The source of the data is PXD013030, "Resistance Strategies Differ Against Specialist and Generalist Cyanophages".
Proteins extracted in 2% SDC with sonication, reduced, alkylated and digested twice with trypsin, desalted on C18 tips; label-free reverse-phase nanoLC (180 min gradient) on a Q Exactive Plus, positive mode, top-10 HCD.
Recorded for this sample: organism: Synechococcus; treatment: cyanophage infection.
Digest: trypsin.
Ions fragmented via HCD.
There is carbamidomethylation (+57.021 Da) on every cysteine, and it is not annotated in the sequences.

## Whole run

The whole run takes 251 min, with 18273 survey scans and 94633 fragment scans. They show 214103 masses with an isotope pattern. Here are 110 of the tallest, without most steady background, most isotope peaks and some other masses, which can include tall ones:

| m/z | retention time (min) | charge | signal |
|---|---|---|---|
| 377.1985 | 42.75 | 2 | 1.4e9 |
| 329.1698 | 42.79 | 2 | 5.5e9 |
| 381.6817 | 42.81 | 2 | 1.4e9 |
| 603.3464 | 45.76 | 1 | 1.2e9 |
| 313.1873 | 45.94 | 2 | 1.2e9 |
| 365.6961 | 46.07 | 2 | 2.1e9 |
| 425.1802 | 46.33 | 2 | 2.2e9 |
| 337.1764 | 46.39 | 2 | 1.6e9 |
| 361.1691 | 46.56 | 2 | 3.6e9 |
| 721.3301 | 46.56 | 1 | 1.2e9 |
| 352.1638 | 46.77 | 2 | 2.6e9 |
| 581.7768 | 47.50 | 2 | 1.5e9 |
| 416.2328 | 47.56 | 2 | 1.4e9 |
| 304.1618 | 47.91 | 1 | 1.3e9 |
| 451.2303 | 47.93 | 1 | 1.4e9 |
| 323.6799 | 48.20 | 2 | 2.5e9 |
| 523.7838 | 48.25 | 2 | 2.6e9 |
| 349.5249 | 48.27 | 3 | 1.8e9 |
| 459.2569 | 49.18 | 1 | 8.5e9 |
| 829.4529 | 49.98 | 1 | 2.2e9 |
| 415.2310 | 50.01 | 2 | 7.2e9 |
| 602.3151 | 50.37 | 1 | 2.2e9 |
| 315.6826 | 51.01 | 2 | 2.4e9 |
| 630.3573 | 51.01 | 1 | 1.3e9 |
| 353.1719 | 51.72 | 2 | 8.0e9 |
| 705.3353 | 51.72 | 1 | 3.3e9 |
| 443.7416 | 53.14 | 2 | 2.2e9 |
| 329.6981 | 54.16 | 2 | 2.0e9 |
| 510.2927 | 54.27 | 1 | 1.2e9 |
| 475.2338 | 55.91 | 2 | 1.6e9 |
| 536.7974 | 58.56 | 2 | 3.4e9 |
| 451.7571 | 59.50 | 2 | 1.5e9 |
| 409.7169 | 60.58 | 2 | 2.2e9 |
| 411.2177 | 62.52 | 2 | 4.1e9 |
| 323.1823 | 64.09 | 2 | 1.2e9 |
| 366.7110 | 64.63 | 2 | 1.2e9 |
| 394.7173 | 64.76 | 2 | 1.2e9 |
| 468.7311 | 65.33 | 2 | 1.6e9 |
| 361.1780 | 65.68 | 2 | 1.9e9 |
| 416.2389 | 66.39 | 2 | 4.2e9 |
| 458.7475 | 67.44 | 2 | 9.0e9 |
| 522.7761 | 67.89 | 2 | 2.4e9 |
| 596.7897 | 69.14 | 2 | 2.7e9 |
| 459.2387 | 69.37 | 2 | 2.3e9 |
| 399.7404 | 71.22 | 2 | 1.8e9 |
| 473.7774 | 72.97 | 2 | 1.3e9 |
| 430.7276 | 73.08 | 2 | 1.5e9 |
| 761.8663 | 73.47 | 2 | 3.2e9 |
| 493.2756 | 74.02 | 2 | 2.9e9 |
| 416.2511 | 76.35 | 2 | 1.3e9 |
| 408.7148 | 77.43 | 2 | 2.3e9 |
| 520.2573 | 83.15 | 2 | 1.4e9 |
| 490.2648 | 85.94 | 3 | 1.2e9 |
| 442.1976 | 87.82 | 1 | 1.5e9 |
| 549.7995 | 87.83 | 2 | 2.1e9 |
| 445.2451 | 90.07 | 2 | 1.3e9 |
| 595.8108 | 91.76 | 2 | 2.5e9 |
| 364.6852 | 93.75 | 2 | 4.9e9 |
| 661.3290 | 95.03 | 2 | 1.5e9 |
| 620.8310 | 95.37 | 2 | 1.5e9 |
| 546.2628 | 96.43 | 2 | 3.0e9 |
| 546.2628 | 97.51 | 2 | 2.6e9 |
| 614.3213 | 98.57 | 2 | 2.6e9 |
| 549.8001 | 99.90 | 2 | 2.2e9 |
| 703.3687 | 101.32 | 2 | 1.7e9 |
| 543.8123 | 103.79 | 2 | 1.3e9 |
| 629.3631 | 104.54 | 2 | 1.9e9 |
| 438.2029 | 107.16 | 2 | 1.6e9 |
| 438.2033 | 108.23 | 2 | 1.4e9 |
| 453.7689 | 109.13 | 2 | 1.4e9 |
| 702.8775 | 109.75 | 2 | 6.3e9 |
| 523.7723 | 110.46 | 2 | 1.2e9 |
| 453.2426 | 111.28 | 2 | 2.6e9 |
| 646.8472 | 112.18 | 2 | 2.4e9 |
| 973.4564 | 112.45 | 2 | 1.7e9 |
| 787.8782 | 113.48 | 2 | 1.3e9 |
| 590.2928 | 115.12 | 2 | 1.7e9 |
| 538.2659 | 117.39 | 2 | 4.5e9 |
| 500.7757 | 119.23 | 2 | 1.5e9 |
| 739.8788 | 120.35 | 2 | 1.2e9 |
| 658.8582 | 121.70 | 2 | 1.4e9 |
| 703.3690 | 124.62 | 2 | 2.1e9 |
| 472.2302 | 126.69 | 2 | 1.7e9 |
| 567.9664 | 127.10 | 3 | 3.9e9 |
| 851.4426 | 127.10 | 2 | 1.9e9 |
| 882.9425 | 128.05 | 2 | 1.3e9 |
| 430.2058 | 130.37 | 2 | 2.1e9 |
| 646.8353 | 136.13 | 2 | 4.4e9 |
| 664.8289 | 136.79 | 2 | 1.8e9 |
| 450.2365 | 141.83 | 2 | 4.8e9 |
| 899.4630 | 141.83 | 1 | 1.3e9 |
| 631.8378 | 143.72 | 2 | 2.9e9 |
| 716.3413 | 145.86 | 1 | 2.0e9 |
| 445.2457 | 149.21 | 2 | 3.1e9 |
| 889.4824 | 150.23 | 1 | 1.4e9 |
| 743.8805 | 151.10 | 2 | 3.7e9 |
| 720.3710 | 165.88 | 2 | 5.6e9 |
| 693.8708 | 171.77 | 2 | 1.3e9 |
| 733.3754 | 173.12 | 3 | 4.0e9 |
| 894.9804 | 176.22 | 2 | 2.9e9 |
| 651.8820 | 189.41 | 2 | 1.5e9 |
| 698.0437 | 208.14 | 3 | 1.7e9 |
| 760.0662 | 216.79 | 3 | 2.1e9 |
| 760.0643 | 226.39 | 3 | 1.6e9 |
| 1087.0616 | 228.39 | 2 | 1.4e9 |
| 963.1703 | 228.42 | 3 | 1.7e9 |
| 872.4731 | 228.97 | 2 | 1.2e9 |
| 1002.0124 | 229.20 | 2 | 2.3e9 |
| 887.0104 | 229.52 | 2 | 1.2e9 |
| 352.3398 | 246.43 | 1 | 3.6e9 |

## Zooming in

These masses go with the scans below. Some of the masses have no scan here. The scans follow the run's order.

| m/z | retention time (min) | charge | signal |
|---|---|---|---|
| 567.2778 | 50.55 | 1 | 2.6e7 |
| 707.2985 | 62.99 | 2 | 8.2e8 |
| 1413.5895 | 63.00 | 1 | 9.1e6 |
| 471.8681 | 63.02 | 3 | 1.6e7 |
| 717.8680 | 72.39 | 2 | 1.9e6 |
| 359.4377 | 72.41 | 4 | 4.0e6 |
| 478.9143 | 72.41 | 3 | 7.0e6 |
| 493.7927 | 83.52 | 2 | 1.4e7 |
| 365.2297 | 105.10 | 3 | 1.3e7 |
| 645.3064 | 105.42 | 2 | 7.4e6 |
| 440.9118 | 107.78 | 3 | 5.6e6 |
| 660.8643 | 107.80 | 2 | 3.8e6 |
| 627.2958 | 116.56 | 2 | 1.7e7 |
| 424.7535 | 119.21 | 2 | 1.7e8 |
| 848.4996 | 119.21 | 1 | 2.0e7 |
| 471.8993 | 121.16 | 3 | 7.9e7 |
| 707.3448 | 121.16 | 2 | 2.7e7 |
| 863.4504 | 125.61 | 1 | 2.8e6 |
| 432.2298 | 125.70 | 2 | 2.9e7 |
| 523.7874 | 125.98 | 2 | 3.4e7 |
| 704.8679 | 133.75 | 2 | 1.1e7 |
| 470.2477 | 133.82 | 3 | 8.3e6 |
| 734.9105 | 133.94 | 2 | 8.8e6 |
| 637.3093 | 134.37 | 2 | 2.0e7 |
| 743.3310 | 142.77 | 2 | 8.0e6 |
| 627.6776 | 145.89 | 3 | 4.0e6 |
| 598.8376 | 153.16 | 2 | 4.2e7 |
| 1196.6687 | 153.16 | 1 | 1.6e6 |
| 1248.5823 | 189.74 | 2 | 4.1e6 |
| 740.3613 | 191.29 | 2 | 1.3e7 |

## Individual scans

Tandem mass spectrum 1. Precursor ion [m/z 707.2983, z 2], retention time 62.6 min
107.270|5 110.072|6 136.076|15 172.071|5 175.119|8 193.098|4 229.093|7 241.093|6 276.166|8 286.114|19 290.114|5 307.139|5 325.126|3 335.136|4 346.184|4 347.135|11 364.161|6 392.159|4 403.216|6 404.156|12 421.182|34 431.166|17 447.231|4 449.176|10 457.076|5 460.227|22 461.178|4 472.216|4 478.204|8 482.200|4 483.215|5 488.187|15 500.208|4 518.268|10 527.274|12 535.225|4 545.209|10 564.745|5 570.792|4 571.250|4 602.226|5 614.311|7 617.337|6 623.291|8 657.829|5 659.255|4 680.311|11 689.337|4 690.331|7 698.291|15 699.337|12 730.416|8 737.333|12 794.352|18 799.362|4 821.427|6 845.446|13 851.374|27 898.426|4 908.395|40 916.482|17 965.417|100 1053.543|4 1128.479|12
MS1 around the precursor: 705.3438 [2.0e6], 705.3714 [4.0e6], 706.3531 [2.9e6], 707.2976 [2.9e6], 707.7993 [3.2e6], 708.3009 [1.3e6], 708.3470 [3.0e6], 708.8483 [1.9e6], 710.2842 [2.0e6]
Ions assigned: 175.119 (y1 +R), 346.184 (y4 +GGG), 460.227 (y6 +GG), 623.291 (y7 +Y), 680.311 (y8 +G), 737.333 (y9 +G), 794.352 (y10 +G), 851.374 (y11 +G), 908.395 (y12 +G), 965.417 (y13 +G), 483.215 (y13++), 1128.479 (y14 +Y), 564.745 (y14++), 172.071 (b3 +GGG), 229.093 (b4 +G), 286.114 (b5 +G), 449.176 (b6 +Y), 431.166 (b6-H2O), 488.187 (b7-H2O), 545.209 (b8-H2O), 602.226 (b9-H2O), 659.255 (b10-H2O), 421.182 (a6), 698.291 (prec-H2O++), 335.136 (GGGY internal), 136.076 (imm. Y)
Putative peptide: GGGGGYGGGGGGYGGGGGR (confidence 99%)

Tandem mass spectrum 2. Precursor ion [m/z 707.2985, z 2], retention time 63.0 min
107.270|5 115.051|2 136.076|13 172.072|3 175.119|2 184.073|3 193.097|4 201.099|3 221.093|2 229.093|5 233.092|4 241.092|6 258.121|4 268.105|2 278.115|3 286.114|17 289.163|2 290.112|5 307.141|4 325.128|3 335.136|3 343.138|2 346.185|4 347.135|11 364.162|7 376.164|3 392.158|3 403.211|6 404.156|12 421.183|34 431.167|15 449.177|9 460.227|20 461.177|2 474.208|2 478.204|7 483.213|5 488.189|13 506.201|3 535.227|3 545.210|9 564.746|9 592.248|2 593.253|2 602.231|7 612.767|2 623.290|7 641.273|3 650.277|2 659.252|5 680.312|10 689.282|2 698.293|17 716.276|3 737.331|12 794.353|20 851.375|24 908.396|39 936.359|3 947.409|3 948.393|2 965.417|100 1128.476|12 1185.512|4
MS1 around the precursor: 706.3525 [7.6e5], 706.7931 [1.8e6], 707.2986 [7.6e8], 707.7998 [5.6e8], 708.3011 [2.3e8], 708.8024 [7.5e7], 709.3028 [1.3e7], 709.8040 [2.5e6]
The same precursor as scan 1 and at about the same time. Recurring here: that scan's y9, y10, y11, y12, y13, y13++, y14 and y14++.
Ions assigned: 175.119 (y1 +R), 289.163 (y3 +GG), 346.185 (y4 +G), 403.211 (y5 +G), 460.227 (y6 +G), 623.290 (y7 +Y), 680.312 (y8 +G), 737.331 (y9 +G), 794.353 (y10 +G), 851.375 (y11 +G), 908.396 (y12 +G), 965.417 (y13 +G), 483.213 (y13++), 1128.476 (y14 +Y), 564.746 (y14++), 1185.512 (y15 +G), 593.253 (y15++), 650.277 (y17++ +GG), 115.051 (b2 +GG), 172.072 (b3 +G), 229.093 (b4 +G), 286.114 (b5 +G), 449.177 (b6 +Y), 506.201 (b7 +G), 948.393 (y13-NH3), 268.105 (b5-H2O), 431.167 (b6-H2O), 488.189 (b7-H2O), 545.210 (b8-H2O), 602.231 (b9-H2O), 659.252 (b10-H2O), 716.276 (b11-H2O), 936.359 (b13-H2O), 201.099 (a4), 258.121 (a5), 421.183 (a6), 478.204 (a7), 698.293 (prec-H2O++), 193.097 (GY-CO internal), 221.093 (GY internal), 278.115 (GGY internal), 335.136 (GGGY internal), 136.076 (imm. Y)
Putative peptide: GGGGGYGGGGGGYGGGGGR (confidence 99%)

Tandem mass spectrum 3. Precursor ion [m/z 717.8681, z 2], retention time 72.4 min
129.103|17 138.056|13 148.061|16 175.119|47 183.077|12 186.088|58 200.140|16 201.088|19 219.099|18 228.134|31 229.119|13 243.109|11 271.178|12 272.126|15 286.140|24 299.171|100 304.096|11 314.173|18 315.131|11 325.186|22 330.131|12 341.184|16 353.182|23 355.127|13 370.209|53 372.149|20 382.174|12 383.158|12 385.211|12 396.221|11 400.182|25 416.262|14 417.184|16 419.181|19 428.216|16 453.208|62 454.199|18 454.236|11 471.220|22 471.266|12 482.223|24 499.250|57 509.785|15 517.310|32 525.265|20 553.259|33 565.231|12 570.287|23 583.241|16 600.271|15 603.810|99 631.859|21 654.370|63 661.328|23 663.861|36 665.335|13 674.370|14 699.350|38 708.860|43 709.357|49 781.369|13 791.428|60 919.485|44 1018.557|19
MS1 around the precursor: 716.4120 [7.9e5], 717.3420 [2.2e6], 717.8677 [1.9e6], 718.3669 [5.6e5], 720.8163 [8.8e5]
Ions assigned: 175.119 (y1 +R), 416.262 (y4 +GAL), 517.310 (y5 +T), 654.370 (y6 +H), 791.428 (y7 +H), 396.221 (y7++), 919.485 (y8 +Q), 1018.557 (y9 +V), 509.785 (y9++), 603.810 (y11++ +GM), 661.328 (y12++ +D), 229.119 (b2 +ID), 286.140 (b3 +G), 417.184 (b4 +M), 781.369 (b7 +VQH), 271.178 (y2-NH3), 708.860 (prec-H2O++), 709.357 (prec-NH3++), 304.096 (DGM internal)
Putative peptide: IDGMVQHHTGALR (confidence 99%)

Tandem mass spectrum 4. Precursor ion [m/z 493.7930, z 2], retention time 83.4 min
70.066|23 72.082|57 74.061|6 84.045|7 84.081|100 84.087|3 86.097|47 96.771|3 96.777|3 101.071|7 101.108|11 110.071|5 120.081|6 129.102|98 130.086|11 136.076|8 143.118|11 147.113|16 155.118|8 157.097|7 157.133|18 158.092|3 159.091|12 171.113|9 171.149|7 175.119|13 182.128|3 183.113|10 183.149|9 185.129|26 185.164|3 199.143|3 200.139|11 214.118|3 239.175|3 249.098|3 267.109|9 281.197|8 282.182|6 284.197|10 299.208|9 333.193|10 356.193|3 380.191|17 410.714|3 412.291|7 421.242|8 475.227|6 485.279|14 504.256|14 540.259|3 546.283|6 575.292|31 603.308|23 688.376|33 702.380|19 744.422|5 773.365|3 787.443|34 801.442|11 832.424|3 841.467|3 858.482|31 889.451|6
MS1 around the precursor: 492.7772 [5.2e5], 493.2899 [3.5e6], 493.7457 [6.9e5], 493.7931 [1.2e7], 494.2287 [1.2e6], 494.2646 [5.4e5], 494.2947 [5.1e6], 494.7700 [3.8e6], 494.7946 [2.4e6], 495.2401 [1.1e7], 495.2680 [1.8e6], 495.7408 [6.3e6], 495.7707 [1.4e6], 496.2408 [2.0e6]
Ions assigned: 147.113 (y1 +K), 333.193 (y2 +W), 504.256 (y4 +GN), 575.292 (y5 +A), 688.376 (y6 +I), 787.443 (y7 +V), 858.482 (y8 +A), 200.139 (b2 +KA), 299.208 (b3 +V), 412.291 (b4 +I), 129.102 (y1-H2O), 130.086 (y1-NH3), 182.128 (b2-H2O), 183.113 (b2-NH3), 281.197 (b3-H2O), 282.182 (b3-NH3), 101.108 (a1), 485.279 (prec-NH3++), 143.118 (AV-CO internal), 157.133 (IA-CO internal), 171.113 (AV internal), 185.129 (IA internal), 284.197 (AVI internal), 356.193 (IAGN internal), 72.082 (imm. V), 84.081 (imm. K-NH3), 86.097 (imm. L/I), 159.091 (imm. W)
Putative peptide: KAVIAGNWK (confidence 99%)

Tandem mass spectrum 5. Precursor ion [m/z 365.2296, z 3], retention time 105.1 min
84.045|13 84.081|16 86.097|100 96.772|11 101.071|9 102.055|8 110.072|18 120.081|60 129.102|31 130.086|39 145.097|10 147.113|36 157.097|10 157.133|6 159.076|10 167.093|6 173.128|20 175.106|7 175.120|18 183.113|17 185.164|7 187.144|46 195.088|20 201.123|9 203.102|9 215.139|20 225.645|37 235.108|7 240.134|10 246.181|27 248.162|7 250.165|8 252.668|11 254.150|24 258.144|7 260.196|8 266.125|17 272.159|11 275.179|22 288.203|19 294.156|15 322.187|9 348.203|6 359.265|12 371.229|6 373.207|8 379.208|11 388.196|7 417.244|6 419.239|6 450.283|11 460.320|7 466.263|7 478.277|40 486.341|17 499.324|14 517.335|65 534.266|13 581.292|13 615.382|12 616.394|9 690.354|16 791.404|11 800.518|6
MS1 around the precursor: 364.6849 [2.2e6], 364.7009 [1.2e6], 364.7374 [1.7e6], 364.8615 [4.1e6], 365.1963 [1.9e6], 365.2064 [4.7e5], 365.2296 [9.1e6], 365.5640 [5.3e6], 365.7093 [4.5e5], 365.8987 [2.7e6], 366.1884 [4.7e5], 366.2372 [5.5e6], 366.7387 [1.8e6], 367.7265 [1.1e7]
Ions assigned: 147.113 (y1 +K), 246.181 (y2 +V), 359.265 (y3 +L), 517.335 (y5 +GT), 800.518 (y8 +ALV), 157.097 (b2 +VG), 294.156 (b3 +H), 478.277 (b5 +AL), 130.086 (y1-NH3), 499.324 (y5-H2O), 250.165 (y5-H2O++), 129.102 (a2), 450.283 (a5), 240.134 (VGT-H2O internal), 254.150 (GTL-H2O internal), 258.144 (VGT internal), 266.125 (GHA internal), 272.159 (GTL internal), 322.187 (HAL internal), 371.229 (LVGT internal), 379.208 (GHAL internal), 84.081 (imm. K-NH3), 86.097 (imm. L/I), 110.072 (imm. H)
Putative peptide: VGHALVGTLVK (confidence 65%); or VGHAIVGTLVK (confidence 35%)
I/L variants: identical fragment masses.

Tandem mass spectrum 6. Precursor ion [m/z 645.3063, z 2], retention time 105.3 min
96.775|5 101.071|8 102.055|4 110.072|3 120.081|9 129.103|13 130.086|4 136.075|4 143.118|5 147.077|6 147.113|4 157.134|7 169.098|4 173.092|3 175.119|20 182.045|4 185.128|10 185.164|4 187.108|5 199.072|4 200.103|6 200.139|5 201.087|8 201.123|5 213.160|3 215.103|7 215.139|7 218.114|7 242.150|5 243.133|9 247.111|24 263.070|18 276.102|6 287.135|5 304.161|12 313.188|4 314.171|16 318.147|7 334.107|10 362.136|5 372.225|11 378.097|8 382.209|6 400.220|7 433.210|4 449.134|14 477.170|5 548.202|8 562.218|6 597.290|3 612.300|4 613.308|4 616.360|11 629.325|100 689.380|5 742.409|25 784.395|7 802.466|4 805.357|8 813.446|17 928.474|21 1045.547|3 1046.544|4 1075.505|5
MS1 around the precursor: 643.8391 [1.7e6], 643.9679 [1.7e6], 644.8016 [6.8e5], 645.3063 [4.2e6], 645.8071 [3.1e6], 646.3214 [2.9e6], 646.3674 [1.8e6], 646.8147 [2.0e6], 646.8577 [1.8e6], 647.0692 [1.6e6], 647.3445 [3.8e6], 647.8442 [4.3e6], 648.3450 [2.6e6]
Ions assigned: 175.119 (y1 +R), 304.161 (y2 +E), 629.325 (y5 +PVE), 742.409 (y6 +L), 813.446 (y7 +A), 928.474 (y8 +D), 1075.505 (y9 +M[Oxidation]), 215.103 (b2 +VD), 362.136 (b3 +M[Oxidation]), 477.170 (b4 +D), 548.202 (b5 +A), 287.135 (y2-NH3), 612.300 (y5-NH3), 597.290 (b6-CH4SO), 187.108 (a2), 613.308 (prec-CH4SO++), 157.134 (AL-CO internal), 185.128 (AL internal), 263.070 (DM[Oxidation] internal), 334.107 (M[Oxidation]DA internal), 378.097 (DM[Oxidation]D internal), 449.134 (DM[Oxidation]DA internal), 102.055 (imm. E)
Putative peptide: VDM[Oxidation]DALPVEER (confidence 99%)

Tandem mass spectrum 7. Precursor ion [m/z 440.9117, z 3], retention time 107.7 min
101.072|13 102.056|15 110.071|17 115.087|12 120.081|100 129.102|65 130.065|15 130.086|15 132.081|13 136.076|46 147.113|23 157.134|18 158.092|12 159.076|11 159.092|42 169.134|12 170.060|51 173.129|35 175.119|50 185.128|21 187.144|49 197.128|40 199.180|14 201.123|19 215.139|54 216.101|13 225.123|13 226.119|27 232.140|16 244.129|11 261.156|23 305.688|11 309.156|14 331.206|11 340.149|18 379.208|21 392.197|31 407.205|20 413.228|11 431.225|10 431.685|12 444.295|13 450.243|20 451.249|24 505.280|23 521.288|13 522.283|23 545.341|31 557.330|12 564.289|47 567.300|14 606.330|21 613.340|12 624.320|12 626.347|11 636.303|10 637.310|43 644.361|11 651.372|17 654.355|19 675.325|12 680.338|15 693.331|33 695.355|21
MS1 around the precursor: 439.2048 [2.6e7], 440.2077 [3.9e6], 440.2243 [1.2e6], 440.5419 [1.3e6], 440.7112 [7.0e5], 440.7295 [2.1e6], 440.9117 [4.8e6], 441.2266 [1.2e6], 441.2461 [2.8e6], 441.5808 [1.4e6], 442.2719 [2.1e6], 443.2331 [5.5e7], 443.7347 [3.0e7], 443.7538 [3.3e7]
Ions assigned: 147.113 (y1 +K), 261.156 (y2 +N), 392.197 (y3 +M), 505.280 (y4 +L), 606.330 (y5 +T), 557.330 (b5), 644.361 (b6 +S), 129.102 (y1-H2O), 130.086 (y1-NH3), 244.129 (y2-NH3), 626.347 (b6-H2O)
Putative peptide: KITVDSATLMNK (confidence 90%)

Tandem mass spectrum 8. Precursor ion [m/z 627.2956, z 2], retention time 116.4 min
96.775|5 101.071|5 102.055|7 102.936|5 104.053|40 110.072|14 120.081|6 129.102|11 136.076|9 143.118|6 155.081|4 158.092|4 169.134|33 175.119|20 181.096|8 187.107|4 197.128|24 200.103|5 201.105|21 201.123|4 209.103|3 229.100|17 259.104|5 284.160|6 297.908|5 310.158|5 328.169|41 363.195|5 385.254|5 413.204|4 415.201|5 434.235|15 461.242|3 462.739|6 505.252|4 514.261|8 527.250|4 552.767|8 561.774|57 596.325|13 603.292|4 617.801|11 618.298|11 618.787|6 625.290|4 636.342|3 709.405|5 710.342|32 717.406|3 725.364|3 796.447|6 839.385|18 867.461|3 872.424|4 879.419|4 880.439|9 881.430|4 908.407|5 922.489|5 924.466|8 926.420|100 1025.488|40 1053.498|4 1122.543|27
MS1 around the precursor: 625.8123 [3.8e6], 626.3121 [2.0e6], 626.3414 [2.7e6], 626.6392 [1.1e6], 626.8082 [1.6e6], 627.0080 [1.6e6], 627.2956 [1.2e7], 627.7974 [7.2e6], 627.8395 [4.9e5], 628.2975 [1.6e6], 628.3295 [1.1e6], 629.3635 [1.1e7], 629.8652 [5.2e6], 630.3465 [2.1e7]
Ions assigned: 175.119 (y1 +R), 363.195 (y3 +TS), 434.235 (y4 +A), 710.342 (y6 +FE), 839.385 (y7 +E), 926.420 (y8 +S), 1025.488 (y9 +V), 1122.543 (y10 +P), 561.774 (y10++), 229.100 (b2 +MP), 328.169 (b3 +V), 415.201 (b4 +S), 158.092 (y1-NH3), 908.407 (y8-H2O), 552.767 (y10-H2O++), 310.158 (b3-H2O), 201.105 (a2), 618.787 (prec-NH3++), 169.134 (PV-CO internal), 187.107 (VS internal), 197.128 (PV internal), 284.160 (PVS internal), 413.204 (PVSE internal), 102.055 (imm. E), 104.053 (imm. M), 120.081 (imm. F)
Putative peptide: MPVSEFEATSR (confidence 99%)

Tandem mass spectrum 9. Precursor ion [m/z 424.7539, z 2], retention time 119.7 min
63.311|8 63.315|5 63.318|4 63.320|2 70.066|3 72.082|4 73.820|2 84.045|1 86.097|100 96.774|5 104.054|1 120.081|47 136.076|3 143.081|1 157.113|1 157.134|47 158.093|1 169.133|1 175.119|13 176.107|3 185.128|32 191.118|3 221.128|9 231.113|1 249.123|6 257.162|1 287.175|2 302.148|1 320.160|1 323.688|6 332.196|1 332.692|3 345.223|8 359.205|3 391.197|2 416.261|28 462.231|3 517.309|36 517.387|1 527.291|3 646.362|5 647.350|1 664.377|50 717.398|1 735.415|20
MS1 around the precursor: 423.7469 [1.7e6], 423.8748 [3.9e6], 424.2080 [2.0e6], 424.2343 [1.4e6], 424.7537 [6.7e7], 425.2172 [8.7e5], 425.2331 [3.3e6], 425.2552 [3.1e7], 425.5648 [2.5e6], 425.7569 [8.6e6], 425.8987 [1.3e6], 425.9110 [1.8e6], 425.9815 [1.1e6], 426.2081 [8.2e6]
Ions assigned: 175.119 (y1 +R), 345.223 (y3 +AV), 416.261 (y4 +A), 517.309 (y5 +T), 664.377 (y6 +F), 332.692 (y6++), 735.415 (y7 +A), 185.128 (b2 +LA), 332.196 (b3 +F), 158.093 (y1-NH3), 257.162 (y2-NH3), 646.362 (y6-H2O), 647.350 (y6-NH3), 323.688 (y6-H2O++), 717.398 (y7-H2O), 359.205 (y7-H2O++), 157.134 (a2), 143.081 (AA internal), 221.128 (FT-CO internal), 231.113 (FT-H2O internal), 249.123 (FT internal), 302.148 (AFT-H2O internal), 320.160 (AFT internal), 391.197 (AFTA internal), 72.082 (imm. V), 86.097 (imm. L/I), 120.081 (imm. F)
Putative peptide: LAFTAAVR (confidence 99%)

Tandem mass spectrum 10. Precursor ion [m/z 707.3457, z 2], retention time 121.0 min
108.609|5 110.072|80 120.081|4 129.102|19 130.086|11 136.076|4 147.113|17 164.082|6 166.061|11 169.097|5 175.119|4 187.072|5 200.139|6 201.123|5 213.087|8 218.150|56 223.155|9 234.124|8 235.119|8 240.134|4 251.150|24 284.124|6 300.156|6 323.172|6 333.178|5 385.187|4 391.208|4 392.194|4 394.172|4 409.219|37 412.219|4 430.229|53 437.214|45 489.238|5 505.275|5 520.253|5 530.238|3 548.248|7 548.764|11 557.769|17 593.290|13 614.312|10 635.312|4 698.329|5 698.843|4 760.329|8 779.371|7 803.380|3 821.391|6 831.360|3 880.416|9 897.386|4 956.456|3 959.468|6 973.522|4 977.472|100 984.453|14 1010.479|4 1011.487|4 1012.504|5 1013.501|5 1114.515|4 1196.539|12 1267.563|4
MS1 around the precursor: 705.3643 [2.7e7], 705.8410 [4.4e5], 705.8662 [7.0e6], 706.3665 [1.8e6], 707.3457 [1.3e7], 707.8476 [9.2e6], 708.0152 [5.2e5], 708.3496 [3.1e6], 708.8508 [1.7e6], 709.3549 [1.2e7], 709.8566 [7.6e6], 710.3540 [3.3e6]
Ions assigned: 147.113 (y1 +K), 218.150 (y2 +A), 333.178 (y3 +D), 430.229 (y4 +P), 593.290 (y5 +Y), 779.371 (y6 +W), 880.416 (y7 +T), 977.472 (y8 +P), 489.238 (y8++), 1114.515 (y9 +H), 557.769 (y9++), 614.312 (y10++ +I), 187.072 (b2 +AD), 300.156 (b3 +I), 437.214 (b4 +H), 635.312 (b6 +PT), 821.391 (b7 +W), 984.453 (b8 +Y), 1196.539 (b10 +PD), 1267.563 (b11 +A), 129.102 (y1-H2O), 130.086 (y1-NH3), 200.139 (y2-H2O), 201.123 (y2-NH3), 412.219 (y4-H2O), 959.468 (y8-H2O), 548.764 (y9-H2O++), 803.380 (b7-H2O), 409.219 (a4), 956.456 (a8), 698.329 (prec-H2O++), 213.087 (PD internal), 223.155 (IH-CO internal), 235.119 (HP internal), 251.150 (IH internal), 284.124 (PDA internal), 385.187 (PTW internal), 548.248 (PTWY internal), 760.329 (PTWYPD internal), 110.072 (imm. H), 136.076 (imm. Y)
Putative peptide: ADIHPTWYPDAK (confidence 99%)

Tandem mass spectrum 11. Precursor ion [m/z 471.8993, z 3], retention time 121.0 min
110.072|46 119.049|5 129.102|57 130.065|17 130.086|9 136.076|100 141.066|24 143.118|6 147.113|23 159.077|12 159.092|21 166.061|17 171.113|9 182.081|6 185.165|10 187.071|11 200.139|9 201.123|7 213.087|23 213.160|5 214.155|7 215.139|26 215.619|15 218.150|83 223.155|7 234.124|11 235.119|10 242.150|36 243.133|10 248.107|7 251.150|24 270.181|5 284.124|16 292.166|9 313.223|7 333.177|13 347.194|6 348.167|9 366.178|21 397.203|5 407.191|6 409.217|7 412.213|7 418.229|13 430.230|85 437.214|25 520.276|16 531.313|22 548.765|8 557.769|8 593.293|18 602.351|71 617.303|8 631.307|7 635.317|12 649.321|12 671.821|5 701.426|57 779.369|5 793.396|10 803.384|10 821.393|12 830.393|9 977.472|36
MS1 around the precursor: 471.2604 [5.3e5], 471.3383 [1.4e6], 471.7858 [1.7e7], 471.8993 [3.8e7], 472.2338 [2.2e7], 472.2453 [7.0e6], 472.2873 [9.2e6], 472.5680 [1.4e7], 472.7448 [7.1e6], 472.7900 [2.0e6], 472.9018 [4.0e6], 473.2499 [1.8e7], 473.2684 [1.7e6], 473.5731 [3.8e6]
The same neutral mass as scan 10, in a different charge state and at about the same time. The peaks in common include scan 10's y1, y2, y3, y4, y5, y6, y8 and y9++.
Ions assigned: 147.113 (y1 +K), 218.150 (y2 +A), 333.177 (y3 +D), 430.230 (y4 +P), 215.619 (y4++), 593.293 (y5 +Y), 779.369 (y6 +W), 977.472 (y8 +PT), 557.769 (y9++ +H), 671.821 (y11++ +DI), 187.071 (b2 +AD), 437.214 (b4 +IH), 635.317 (b6 +PT), 821.393 (b7 +W), 129.102 (y1-H2O), 130.086 (y1-NH3), 200.139 (y2-H2O), 201.123 (y2-NH3), 548.765 (y9-H2O++), 617.303 (b6-H2O), 803.384 (b7-H2O), 159.077 (a2), 409.217 (a4), 793.396 (a7), 213.087 (PD internal), 223.155 (IH-CO internal), 235.119 (HP internal), 251.150 (IH internal), 284.124 (PDA internal), 366.178 (DIH internal), 110.072 (imm. H), 136.076 (imm. Y), 159.092 (imm. W)
Putative peptide: ADIHPTWYPDAK (confidence 99%)

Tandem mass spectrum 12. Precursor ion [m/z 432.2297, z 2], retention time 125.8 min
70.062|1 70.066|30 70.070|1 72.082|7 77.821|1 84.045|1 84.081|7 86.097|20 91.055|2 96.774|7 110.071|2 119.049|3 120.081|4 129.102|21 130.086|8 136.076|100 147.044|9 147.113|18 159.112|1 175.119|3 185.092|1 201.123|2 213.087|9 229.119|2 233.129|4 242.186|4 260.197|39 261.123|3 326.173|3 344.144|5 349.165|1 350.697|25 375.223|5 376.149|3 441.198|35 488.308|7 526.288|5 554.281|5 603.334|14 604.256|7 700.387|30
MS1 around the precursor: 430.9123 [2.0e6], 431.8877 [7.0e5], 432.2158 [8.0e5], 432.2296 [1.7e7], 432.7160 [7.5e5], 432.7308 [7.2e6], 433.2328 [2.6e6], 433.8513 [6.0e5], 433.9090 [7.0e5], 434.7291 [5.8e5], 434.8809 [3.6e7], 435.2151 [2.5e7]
Ions assigned: 147.113 (y1 +K), 260.197 (y2 +I), 375.223 (y3 +D), 488.308 (y4 +L), 603.334 (y5 +D), 700.387 (y6 +P), 350.697 (y6++), 261.123 (b2 +YP), 376.149 (b3 +D), 604.256 (b5 +LD), 129.102 (y1-H2O), 130.086 (y1-NH3), 242.186 (y2-H2O), 233.129 (a2), 185.092 (PD-CO internal), 201.123 (DL-CO internal), 213.087 (PD internal), 229.119 (DL internal), 326.173 (PDL internal), 344.144 (DLD internal), 441.198 (PDLD internal), 554.281 (PDLDI internal), 70.066 (imm. P), 84.081 (imm. K-NH3), 86.097 (imm. L/I), 136.076 (imm. Y)
Putative peptide: YPDLDIK (confidence 99%)

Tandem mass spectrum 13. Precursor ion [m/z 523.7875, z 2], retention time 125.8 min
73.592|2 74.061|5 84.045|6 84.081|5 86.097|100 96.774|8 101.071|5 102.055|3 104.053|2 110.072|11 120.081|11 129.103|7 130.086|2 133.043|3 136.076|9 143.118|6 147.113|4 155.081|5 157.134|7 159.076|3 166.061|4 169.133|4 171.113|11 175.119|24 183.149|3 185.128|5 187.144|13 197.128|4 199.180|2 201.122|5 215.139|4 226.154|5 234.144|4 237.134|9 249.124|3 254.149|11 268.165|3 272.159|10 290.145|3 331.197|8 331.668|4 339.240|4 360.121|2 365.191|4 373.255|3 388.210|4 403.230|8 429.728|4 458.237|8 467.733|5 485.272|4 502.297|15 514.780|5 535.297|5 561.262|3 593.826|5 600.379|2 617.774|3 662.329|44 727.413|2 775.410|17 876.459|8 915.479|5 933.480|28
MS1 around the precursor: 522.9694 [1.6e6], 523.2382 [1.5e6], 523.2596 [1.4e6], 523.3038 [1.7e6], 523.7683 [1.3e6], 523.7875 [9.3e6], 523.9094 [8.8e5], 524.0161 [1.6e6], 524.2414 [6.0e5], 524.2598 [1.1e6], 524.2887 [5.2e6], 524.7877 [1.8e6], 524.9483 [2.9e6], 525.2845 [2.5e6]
Ions assigned: 175.119 (y1 +R), 290.145 (y2 +D), 403.230 (y3 +I), 502.297 (y4 +V), 662.329 (y5 +C), 331.668 (y5++), 775.410 (y6 +L), 388.210 (y6++), 876.459 (y7 +T), 933.480 (y8 +G), 171.113 (b2 +IG), 272.159 (b3 +T), 485.272 (y4-NH3), 429.728 (y7-H2O++), 915.479 (y8-H2O), 458.237 (y8-H2O++), 254.149 (b3-H2O), 143.118 (a2), 514.780 (prec-H2O++), 159.076 (GT internal), 187.144 (TL-CO internal), 197.128 (TL-H2O internal), 215.139 (TL internal), 74.061 (imm. T), 86.097 (imm. L/I), 133.043 (imm. C(cam))
Putative peptide: IGTLCVIDR (confidence 50%); or LGTLCVIDR (confidence 50%)
I/L variants: identical fragment masses.

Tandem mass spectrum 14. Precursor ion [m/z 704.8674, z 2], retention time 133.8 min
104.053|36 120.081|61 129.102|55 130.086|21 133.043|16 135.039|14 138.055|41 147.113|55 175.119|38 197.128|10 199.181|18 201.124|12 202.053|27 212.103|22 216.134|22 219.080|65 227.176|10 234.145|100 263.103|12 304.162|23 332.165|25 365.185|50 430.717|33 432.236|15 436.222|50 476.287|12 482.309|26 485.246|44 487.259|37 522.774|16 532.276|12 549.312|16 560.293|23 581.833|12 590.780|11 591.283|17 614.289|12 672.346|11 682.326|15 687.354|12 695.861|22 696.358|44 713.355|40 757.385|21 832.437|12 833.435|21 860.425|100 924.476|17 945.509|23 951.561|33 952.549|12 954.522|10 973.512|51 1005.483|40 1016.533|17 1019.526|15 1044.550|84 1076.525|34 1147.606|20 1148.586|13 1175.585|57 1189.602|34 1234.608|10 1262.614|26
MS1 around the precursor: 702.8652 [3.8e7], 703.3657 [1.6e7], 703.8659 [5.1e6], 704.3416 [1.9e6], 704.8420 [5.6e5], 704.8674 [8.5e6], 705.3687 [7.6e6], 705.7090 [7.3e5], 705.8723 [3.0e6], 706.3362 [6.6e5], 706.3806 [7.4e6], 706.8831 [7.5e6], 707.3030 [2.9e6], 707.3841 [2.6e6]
Ions assigned: 147.113 (y1 +K), 234.145 (y2 +S), 365.185 (y3 +M), 436.222 (y4 +A), 549.312 (y5 +L), 924.476 (y8 +EVF), 485.246 (b4), 614.289 (b5 +E), 713.355 (b6 +V), 860.425 (b7 +F), 430.717 (b7++), 973.512 (b8 +L), 487.259 (b8++), 1044.550 (b9 +A), 522.774 (b9++), 1175.585 (b10 +M), 1262.614 (b11 +S), 129.102 (y1-H2O), 130.086 (y1-NH3), 216.134 (y2-H2O), 532.276 (y5-NH3), 1234.608 (y11-H2O), 945.509 (a8), 695.861 (prec-H2O++), 696.358 (prec-NH3++), 219.080 (MS internal), 104.053 (imm. M), 120.081 (imm. F)
Putative peptide: RVNDEVFLAMSK (confidence 99%)

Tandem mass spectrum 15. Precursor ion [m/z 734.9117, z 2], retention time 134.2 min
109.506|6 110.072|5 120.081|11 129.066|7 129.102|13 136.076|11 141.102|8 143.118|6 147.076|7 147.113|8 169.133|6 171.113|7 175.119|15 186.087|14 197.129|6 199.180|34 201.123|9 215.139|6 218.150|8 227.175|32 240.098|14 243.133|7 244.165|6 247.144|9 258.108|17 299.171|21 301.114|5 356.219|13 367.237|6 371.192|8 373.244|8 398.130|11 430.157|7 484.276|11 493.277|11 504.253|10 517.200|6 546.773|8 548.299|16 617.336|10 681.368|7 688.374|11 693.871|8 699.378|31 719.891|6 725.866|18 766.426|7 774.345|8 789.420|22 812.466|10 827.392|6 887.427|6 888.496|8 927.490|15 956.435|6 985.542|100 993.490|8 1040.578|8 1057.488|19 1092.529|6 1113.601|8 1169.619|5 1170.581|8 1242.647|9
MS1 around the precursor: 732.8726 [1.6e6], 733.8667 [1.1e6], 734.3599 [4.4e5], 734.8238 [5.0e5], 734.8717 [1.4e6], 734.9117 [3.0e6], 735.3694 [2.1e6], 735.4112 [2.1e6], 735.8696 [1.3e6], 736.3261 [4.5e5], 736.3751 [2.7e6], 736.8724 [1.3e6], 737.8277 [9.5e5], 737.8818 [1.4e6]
Ions assigned: 175.119 (y1 +R), 504.253 (y5), 617.336 (y6 +L), 688.374 (y7 +A), 789.420 (y8 +T), 888.496 (y9 +V), 985.542 (y10 +P), 493.277 (y10++), 1113.601 (y11 +Q), 1242.647 (y12 +E), 227.175 (b2 +LL), 356.219 (b3 +E), 484.276 (b4 +Q), 548.299 (y11-H2O++), 199.180 (a2), 169.133 (PV-CO internal), 186.087 (GQ internal), 197.129 (PV internal), 201.123 (VT internal), 215.139 (LE-CO internal), 240.098 (EQ-H2O internal), 243.133 (LE internal), 258.108 (EQ internal), 371.192 (LEQ internal)
Putative peptide: LLEQPVTALSGGQR (confidence 99%)

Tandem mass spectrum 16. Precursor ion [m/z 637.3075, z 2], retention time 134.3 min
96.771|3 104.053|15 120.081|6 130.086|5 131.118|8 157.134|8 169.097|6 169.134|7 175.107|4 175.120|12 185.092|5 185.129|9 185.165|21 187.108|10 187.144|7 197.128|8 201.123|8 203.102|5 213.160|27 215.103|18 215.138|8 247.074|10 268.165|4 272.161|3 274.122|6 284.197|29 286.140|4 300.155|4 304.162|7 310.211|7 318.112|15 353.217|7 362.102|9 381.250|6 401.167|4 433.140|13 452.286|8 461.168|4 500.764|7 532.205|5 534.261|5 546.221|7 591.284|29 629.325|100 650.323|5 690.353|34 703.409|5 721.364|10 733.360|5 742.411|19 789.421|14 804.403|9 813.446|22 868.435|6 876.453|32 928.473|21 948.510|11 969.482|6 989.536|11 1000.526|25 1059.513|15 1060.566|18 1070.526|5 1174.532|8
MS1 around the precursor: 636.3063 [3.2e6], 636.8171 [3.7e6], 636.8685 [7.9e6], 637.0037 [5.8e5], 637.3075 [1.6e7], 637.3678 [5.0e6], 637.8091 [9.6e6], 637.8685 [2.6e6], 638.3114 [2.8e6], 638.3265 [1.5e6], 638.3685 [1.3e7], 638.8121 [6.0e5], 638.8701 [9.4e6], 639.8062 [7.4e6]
Compared with scan 6, the neutral mass is about 16.00 Da lighter. Shared peaks include scan 6's b2, y1, y2, y5, y6, y7 and y8. Shifted by that mass: scan 6's b4 to 461.168, b5 to 532.205, y9 to 1059.513.
Ions assigned: 175.120 (y1 +R), 304.162 (y2 +E), 629.325 (y5 +PVE), 742.411 (y6 +L), 813.446 (y7 +A), 928.473 (y8 +D), 1059.513 (y9 +M), 1174.532 (y10 +D), 215.103 (b2 +VD), 461.168 (b4 +MD), 532.205 (b5 +A), 187.108 (a2), 300.155 (DAL internal), 310.211 (LPV internal), 318.112 (MDA internal), 362.102 (DMD internal), 381.250 (ALPV internal), 433.140 (DMDA internal), 104.053 (imm. M)
Putative peptide: VDMDALPVEER (confidence 99%)

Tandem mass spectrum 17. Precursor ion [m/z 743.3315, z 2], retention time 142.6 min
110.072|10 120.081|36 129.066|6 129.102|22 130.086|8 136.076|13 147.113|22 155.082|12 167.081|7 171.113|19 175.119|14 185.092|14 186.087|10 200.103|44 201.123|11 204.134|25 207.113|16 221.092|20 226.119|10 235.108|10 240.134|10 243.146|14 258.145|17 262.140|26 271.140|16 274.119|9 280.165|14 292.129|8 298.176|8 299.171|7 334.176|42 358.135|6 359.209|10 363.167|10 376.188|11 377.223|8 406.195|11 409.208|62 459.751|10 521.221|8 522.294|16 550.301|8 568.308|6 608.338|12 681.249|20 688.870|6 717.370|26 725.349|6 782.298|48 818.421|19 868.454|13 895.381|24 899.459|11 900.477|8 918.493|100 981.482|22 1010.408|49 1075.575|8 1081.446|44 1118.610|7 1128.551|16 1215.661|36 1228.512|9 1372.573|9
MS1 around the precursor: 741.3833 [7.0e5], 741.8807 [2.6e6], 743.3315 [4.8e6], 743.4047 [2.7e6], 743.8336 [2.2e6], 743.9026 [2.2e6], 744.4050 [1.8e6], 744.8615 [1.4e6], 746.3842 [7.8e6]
Ions assigned: 147.113 (y1 +K), 204.134 (y2 +G), 406.195 (y4 +SD), 521.221 (y5 +D), 681.249 (y6 +C), 782.298 (y7 +T), 895.381 (y8 +L), 1010.408 (y9 +D), 1081.446 (y10 +A), 1228.512 (y11 +F), 1372.573 (y13 +GS), 171.113 (b2 +LG), 258.145 (b3 +S), 129.102 (y1-H2O), 130.086 (y1-NH3), 240.134 (b3-H2O), 274.119 (GSF-H2O internal), 292.129 (GSF internal), 363.167 (GSFA internal), 120.081 (imm. F)
Putative peptide: LGSFADLTCDSDGK (confidence 99%)

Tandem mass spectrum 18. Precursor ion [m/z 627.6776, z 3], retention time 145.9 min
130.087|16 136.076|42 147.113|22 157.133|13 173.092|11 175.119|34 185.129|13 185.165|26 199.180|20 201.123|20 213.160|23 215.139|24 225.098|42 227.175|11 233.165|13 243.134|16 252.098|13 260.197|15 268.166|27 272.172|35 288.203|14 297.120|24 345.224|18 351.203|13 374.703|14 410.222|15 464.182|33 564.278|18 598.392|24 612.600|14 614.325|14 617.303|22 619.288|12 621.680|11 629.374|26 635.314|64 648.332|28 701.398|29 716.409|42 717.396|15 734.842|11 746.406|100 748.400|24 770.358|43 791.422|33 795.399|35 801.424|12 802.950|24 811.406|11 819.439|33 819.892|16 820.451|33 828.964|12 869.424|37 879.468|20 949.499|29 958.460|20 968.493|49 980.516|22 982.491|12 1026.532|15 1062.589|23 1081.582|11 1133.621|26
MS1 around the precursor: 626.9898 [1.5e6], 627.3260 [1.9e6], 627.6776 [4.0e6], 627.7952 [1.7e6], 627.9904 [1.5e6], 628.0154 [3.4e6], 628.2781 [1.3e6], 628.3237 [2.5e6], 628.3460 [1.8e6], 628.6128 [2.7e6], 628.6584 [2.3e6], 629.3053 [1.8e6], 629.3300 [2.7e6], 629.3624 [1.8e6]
Ions assigned: 147.113 (y1 +K), 260.197 (y2 +I), 820.451 (y6), 949.499 (y7 +E), 1062.589 (y8 +L), 1133.621 (y9 +A), 828.964 (y14++), 225.098 (b2 +HS), 564.278 (b5 +PEL), 635.314 (b6 +A), 748.400 (b7 +I), 374.703 (b7++), 819.439 (b8 +A), 410.222 (b8++), 130.087 (y1-NH3), 701.398 (y5-H2O), 351.203 (y5-H2O++), 617.303 (b6-H2O), 801.424 (b8-H2O)
Putative peptide: HSPELAIALETW[Oxidation]KEIK (confidence 70%)

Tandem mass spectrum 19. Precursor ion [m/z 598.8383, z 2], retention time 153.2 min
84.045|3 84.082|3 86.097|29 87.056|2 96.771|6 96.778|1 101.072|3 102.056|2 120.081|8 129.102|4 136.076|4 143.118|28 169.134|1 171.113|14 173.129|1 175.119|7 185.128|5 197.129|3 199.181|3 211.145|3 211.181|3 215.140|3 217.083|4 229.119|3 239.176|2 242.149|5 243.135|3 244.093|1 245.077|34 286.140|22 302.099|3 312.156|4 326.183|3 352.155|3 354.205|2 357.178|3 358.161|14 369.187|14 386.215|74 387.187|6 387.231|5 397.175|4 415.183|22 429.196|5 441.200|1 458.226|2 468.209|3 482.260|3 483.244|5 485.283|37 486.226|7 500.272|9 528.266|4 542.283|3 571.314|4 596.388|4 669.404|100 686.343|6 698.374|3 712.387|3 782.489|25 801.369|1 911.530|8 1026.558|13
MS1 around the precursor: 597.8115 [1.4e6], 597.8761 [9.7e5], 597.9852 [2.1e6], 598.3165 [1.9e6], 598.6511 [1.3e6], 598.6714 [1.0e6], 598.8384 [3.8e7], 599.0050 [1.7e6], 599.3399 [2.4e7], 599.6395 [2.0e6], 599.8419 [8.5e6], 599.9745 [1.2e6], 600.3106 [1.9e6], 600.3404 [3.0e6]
Ions assigned: 175.119 (y1 +R), 386.215 (y4 +PGG), 485.283 (y5 +V), 669.404 (y7 +AL), 782.489 (y8 +I), 911.530 (y9 +E), 1026.558 (y10 +D), 171.113 (b2 +GI), 286.140 (b3 +D), 415.183 (b4 +E), 528.266 (b5 +I), 712.387 (b7 +AL), 369.187 (y4-NH3), 397.175 (b4-H2O), 143.118 (a2), 387.187 (a4), 500.272 (a5), 169.134 (VP-CO internal), 185.128 (IA internal), 197.129 (VP internal), 215.140 (EI-CO internal), 217.083 (DE-CO internal), 229.119 (ID internal), 243.135 (EI internal), 245.077 (DE internal), 358.161 (IDE internal), 429.196 (DEIA internal), 84.045 (imm. E-H2O), 86.097 (imm. L/I), 102.056 (imm. E)
Putative peptide: GIDEIALVPGGR (confidence 99%)

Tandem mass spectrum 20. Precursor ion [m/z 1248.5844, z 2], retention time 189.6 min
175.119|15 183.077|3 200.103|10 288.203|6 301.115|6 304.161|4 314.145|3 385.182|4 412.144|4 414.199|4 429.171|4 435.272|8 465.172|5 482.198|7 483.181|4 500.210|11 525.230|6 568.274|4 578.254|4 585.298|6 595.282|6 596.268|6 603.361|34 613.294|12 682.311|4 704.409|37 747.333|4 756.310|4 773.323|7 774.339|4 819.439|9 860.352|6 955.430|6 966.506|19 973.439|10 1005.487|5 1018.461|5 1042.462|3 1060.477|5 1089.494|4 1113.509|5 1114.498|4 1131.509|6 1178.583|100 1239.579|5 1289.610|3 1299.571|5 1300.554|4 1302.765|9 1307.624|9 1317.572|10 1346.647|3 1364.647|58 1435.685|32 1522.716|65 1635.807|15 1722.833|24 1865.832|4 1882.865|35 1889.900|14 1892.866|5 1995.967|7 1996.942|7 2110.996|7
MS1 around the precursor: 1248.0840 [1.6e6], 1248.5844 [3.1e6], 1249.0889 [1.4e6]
Ions assigned: 175.119 (y1 +R), 288.203 (y2 +I), 435.272 (y3 +F), 603.361 (y5 +PA), 704.409 (y6 +T), 819.439 (y7 +D), 966.506 (y8 +F), 1178.583 (y10 +PD), 1307.624 (y11 +E), 1364.647 (y12 +G), 1435.685 (y13 +A), 1522.716 (y14 +S), 1635.807 (y15 +L), 1722.833 (y16 +S), 1882.865 (y17 +C), 774.339 (b7), 595.282 (b12++), 1289.610 (y11-H2O), 1346.647 (y12-H2O), 1865.832 (y17-NH3), 183.077 (b2-H2O), 1239.579 (prec-H2O++)
Putative peptide: GE[Methyl]GKDICSLSAGEPDFDTPAFIR (confidence 55%); or GEGKD[Methyl]ICSLSAGEPDFDTPAFIR (confidence 15%); or GEGK[Methyl]DICSLSAGEPDFDTPAFIR (confidence 15%)
These differ only in where the modification sits.

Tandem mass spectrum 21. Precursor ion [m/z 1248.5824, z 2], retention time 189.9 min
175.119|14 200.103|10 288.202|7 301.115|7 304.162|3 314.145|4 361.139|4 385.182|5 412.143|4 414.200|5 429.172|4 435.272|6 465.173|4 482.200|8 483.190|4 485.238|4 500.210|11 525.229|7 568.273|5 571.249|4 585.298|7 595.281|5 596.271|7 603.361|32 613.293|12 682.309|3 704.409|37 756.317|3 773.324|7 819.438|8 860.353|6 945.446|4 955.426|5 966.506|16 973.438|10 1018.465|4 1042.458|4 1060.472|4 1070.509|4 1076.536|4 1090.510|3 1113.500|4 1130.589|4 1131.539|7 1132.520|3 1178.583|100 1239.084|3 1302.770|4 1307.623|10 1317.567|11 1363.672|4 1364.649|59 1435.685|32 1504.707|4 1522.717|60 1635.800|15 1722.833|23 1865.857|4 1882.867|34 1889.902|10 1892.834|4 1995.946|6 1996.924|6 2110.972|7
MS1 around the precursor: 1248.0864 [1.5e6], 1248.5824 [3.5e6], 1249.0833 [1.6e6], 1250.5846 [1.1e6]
Ions assigned: 175.119 (y1 +R), 288.202 (y2 +I), 435.272 (y3 +F), 603.361 (y5 +PA), 704.409 (y6 +T), 819.438 (y7 +D), 966.506 (y8 +F), 1178.583 (y10 +PD), 1307.623 (y11 +E), 1364.649 (y12 +G), 1435.685 (y13 +A), 1522.717 (y14 +S), 1635.800 (y15 +L), 1722.833 (y16 +S), 1882.867 (y17 +C), 1995.946 (y18 +I), 2110.972 (y19 +D), 595.281 (b12++), 1504.707 (y14-H2O)
Putative peptide: GE[Methyl]GKDICSLSAGEPDFDTPAFIR (confidence 60%); or GEGK[Methyl]DICSLSAGEPDFDTPAFIR (confidence 20%); or GEGKD[Methyl]ICSLSAGEPDFDTPAFIR (confidence 5%)
These differ only in where the modification sits.

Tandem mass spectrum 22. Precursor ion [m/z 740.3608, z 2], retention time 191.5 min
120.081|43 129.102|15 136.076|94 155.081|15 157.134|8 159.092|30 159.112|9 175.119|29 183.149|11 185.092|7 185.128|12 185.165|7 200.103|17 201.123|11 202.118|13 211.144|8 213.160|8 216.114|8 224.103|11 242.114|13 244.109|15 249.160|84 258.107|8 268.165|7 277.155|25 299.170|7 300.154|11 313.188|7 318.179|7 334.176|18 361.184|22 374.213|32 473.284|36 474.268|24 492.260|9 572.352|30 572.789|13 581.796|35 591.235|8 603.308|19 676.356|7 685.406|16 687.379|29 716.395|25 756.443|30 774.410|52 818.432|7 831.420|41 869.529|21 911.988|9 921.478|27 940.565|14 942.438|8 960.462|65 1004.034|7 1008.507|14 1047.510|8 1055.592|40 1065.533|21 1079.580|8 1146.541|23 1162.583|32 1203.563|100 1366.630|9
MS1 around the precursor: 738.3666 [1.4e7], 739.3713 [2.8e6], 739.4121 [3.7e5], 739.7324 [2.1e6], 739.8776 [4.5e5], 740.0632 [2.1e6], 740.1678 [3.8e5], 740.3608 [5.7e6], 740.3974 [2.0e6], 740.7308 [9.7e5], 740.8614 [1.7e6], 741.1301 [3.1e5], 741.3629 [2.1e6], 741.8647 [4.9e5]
Ions assigned: 175.119 (y1 +R), 361.184 (y3 +GE), 474.268 (y4 +L), 603.308 (y5 +E), 716.395 (y6 +L), 831.420 (y7 +D), 960.462 (y8 +E), 1146.541 (y9 +W), 1203.563 (y10 +G), 1366.630 (y11 +Y), 277.155 (b2 +LY), 334.176 (b3 +G), 249.160 (a2), 216.114 (GW-CO internal), 244.109 (GW internal), 300.154 (ELG internal), 136.076 (imm. Y), 159.092 (imm. W)
Putative peptide: LYGWEDLELGER (confidence 99%)

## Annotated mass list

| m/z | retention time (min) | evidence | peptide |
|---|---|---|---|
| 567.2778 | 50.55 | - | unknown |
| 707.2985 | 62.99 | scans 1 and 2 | GGGGGYGGGGGGYGGGGGR |
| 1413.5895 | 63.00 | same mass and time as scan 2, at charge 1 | GGGGGYGGGGGGYGGGGGR |
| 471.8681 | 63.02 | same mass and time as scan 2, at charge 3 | GGGGGYGGGGGGYGGGGGR |
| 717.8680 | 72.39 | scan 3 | IDGMVQHHTGALR |
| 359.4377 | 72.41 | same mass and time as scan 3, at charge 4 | IDGMVQHHTGALR |
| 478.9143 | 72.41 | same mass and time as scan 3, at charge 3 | IDGMVQHHTGALR |
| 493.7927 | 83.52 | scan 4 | KAVIAGNWK |
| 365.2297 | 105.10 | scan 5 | VGHALVGTLVK (I or L uncertain) |
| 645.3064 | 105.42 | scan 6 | VDM[Oxidation]DALPVEER |
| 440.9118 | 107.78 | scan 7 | KITVDSATLMNK |
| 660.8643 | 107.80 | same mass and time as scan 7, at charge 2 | KITVDSATLMNK |
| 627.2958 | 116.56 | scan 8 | MPVSEFEATSR |
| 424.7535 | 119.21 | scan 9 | LAFTAAVR |
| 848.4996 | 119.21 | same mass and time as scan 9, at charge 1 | LAFTAAVR |
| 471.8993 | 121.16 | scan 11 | ADIHPTWYPDAK |
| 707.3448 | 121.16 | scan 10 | ADIHPTWYPDAK |
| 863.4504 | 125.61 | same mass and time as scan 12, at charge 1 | YPDLDIK |
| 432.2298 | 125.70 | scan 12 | YPDLDIK |
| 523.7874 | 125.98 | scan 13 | IGTLCVIDR (I or L uncertain) |
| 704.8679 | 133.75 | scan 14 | RVNDEVFLAMSK |
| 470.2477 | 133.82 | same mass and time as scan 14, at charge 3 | RVNDEVFLAMSK |
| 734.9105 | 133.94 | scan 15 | LLEQPVTALSGGQR |
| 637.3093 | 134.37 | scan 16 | VDMDALPVEER |
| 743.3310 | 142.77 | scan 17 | LGSFADLTCDSDGK |
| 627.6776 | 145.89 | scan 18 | HSPELAIALETW[Oxidation]KEIK (uncertain) |
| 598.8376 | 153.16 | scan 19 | GIDEIALVPGGR |
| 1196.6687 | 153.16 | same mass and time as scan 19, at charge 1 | GIDEIALVPGGR |
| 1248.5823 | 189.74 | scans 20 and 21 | GE[Methyl]GKDICSLSAGEPDFDTPAFIR (site uncertain) |
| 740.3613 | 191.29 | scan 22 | LYGWEDLELGER |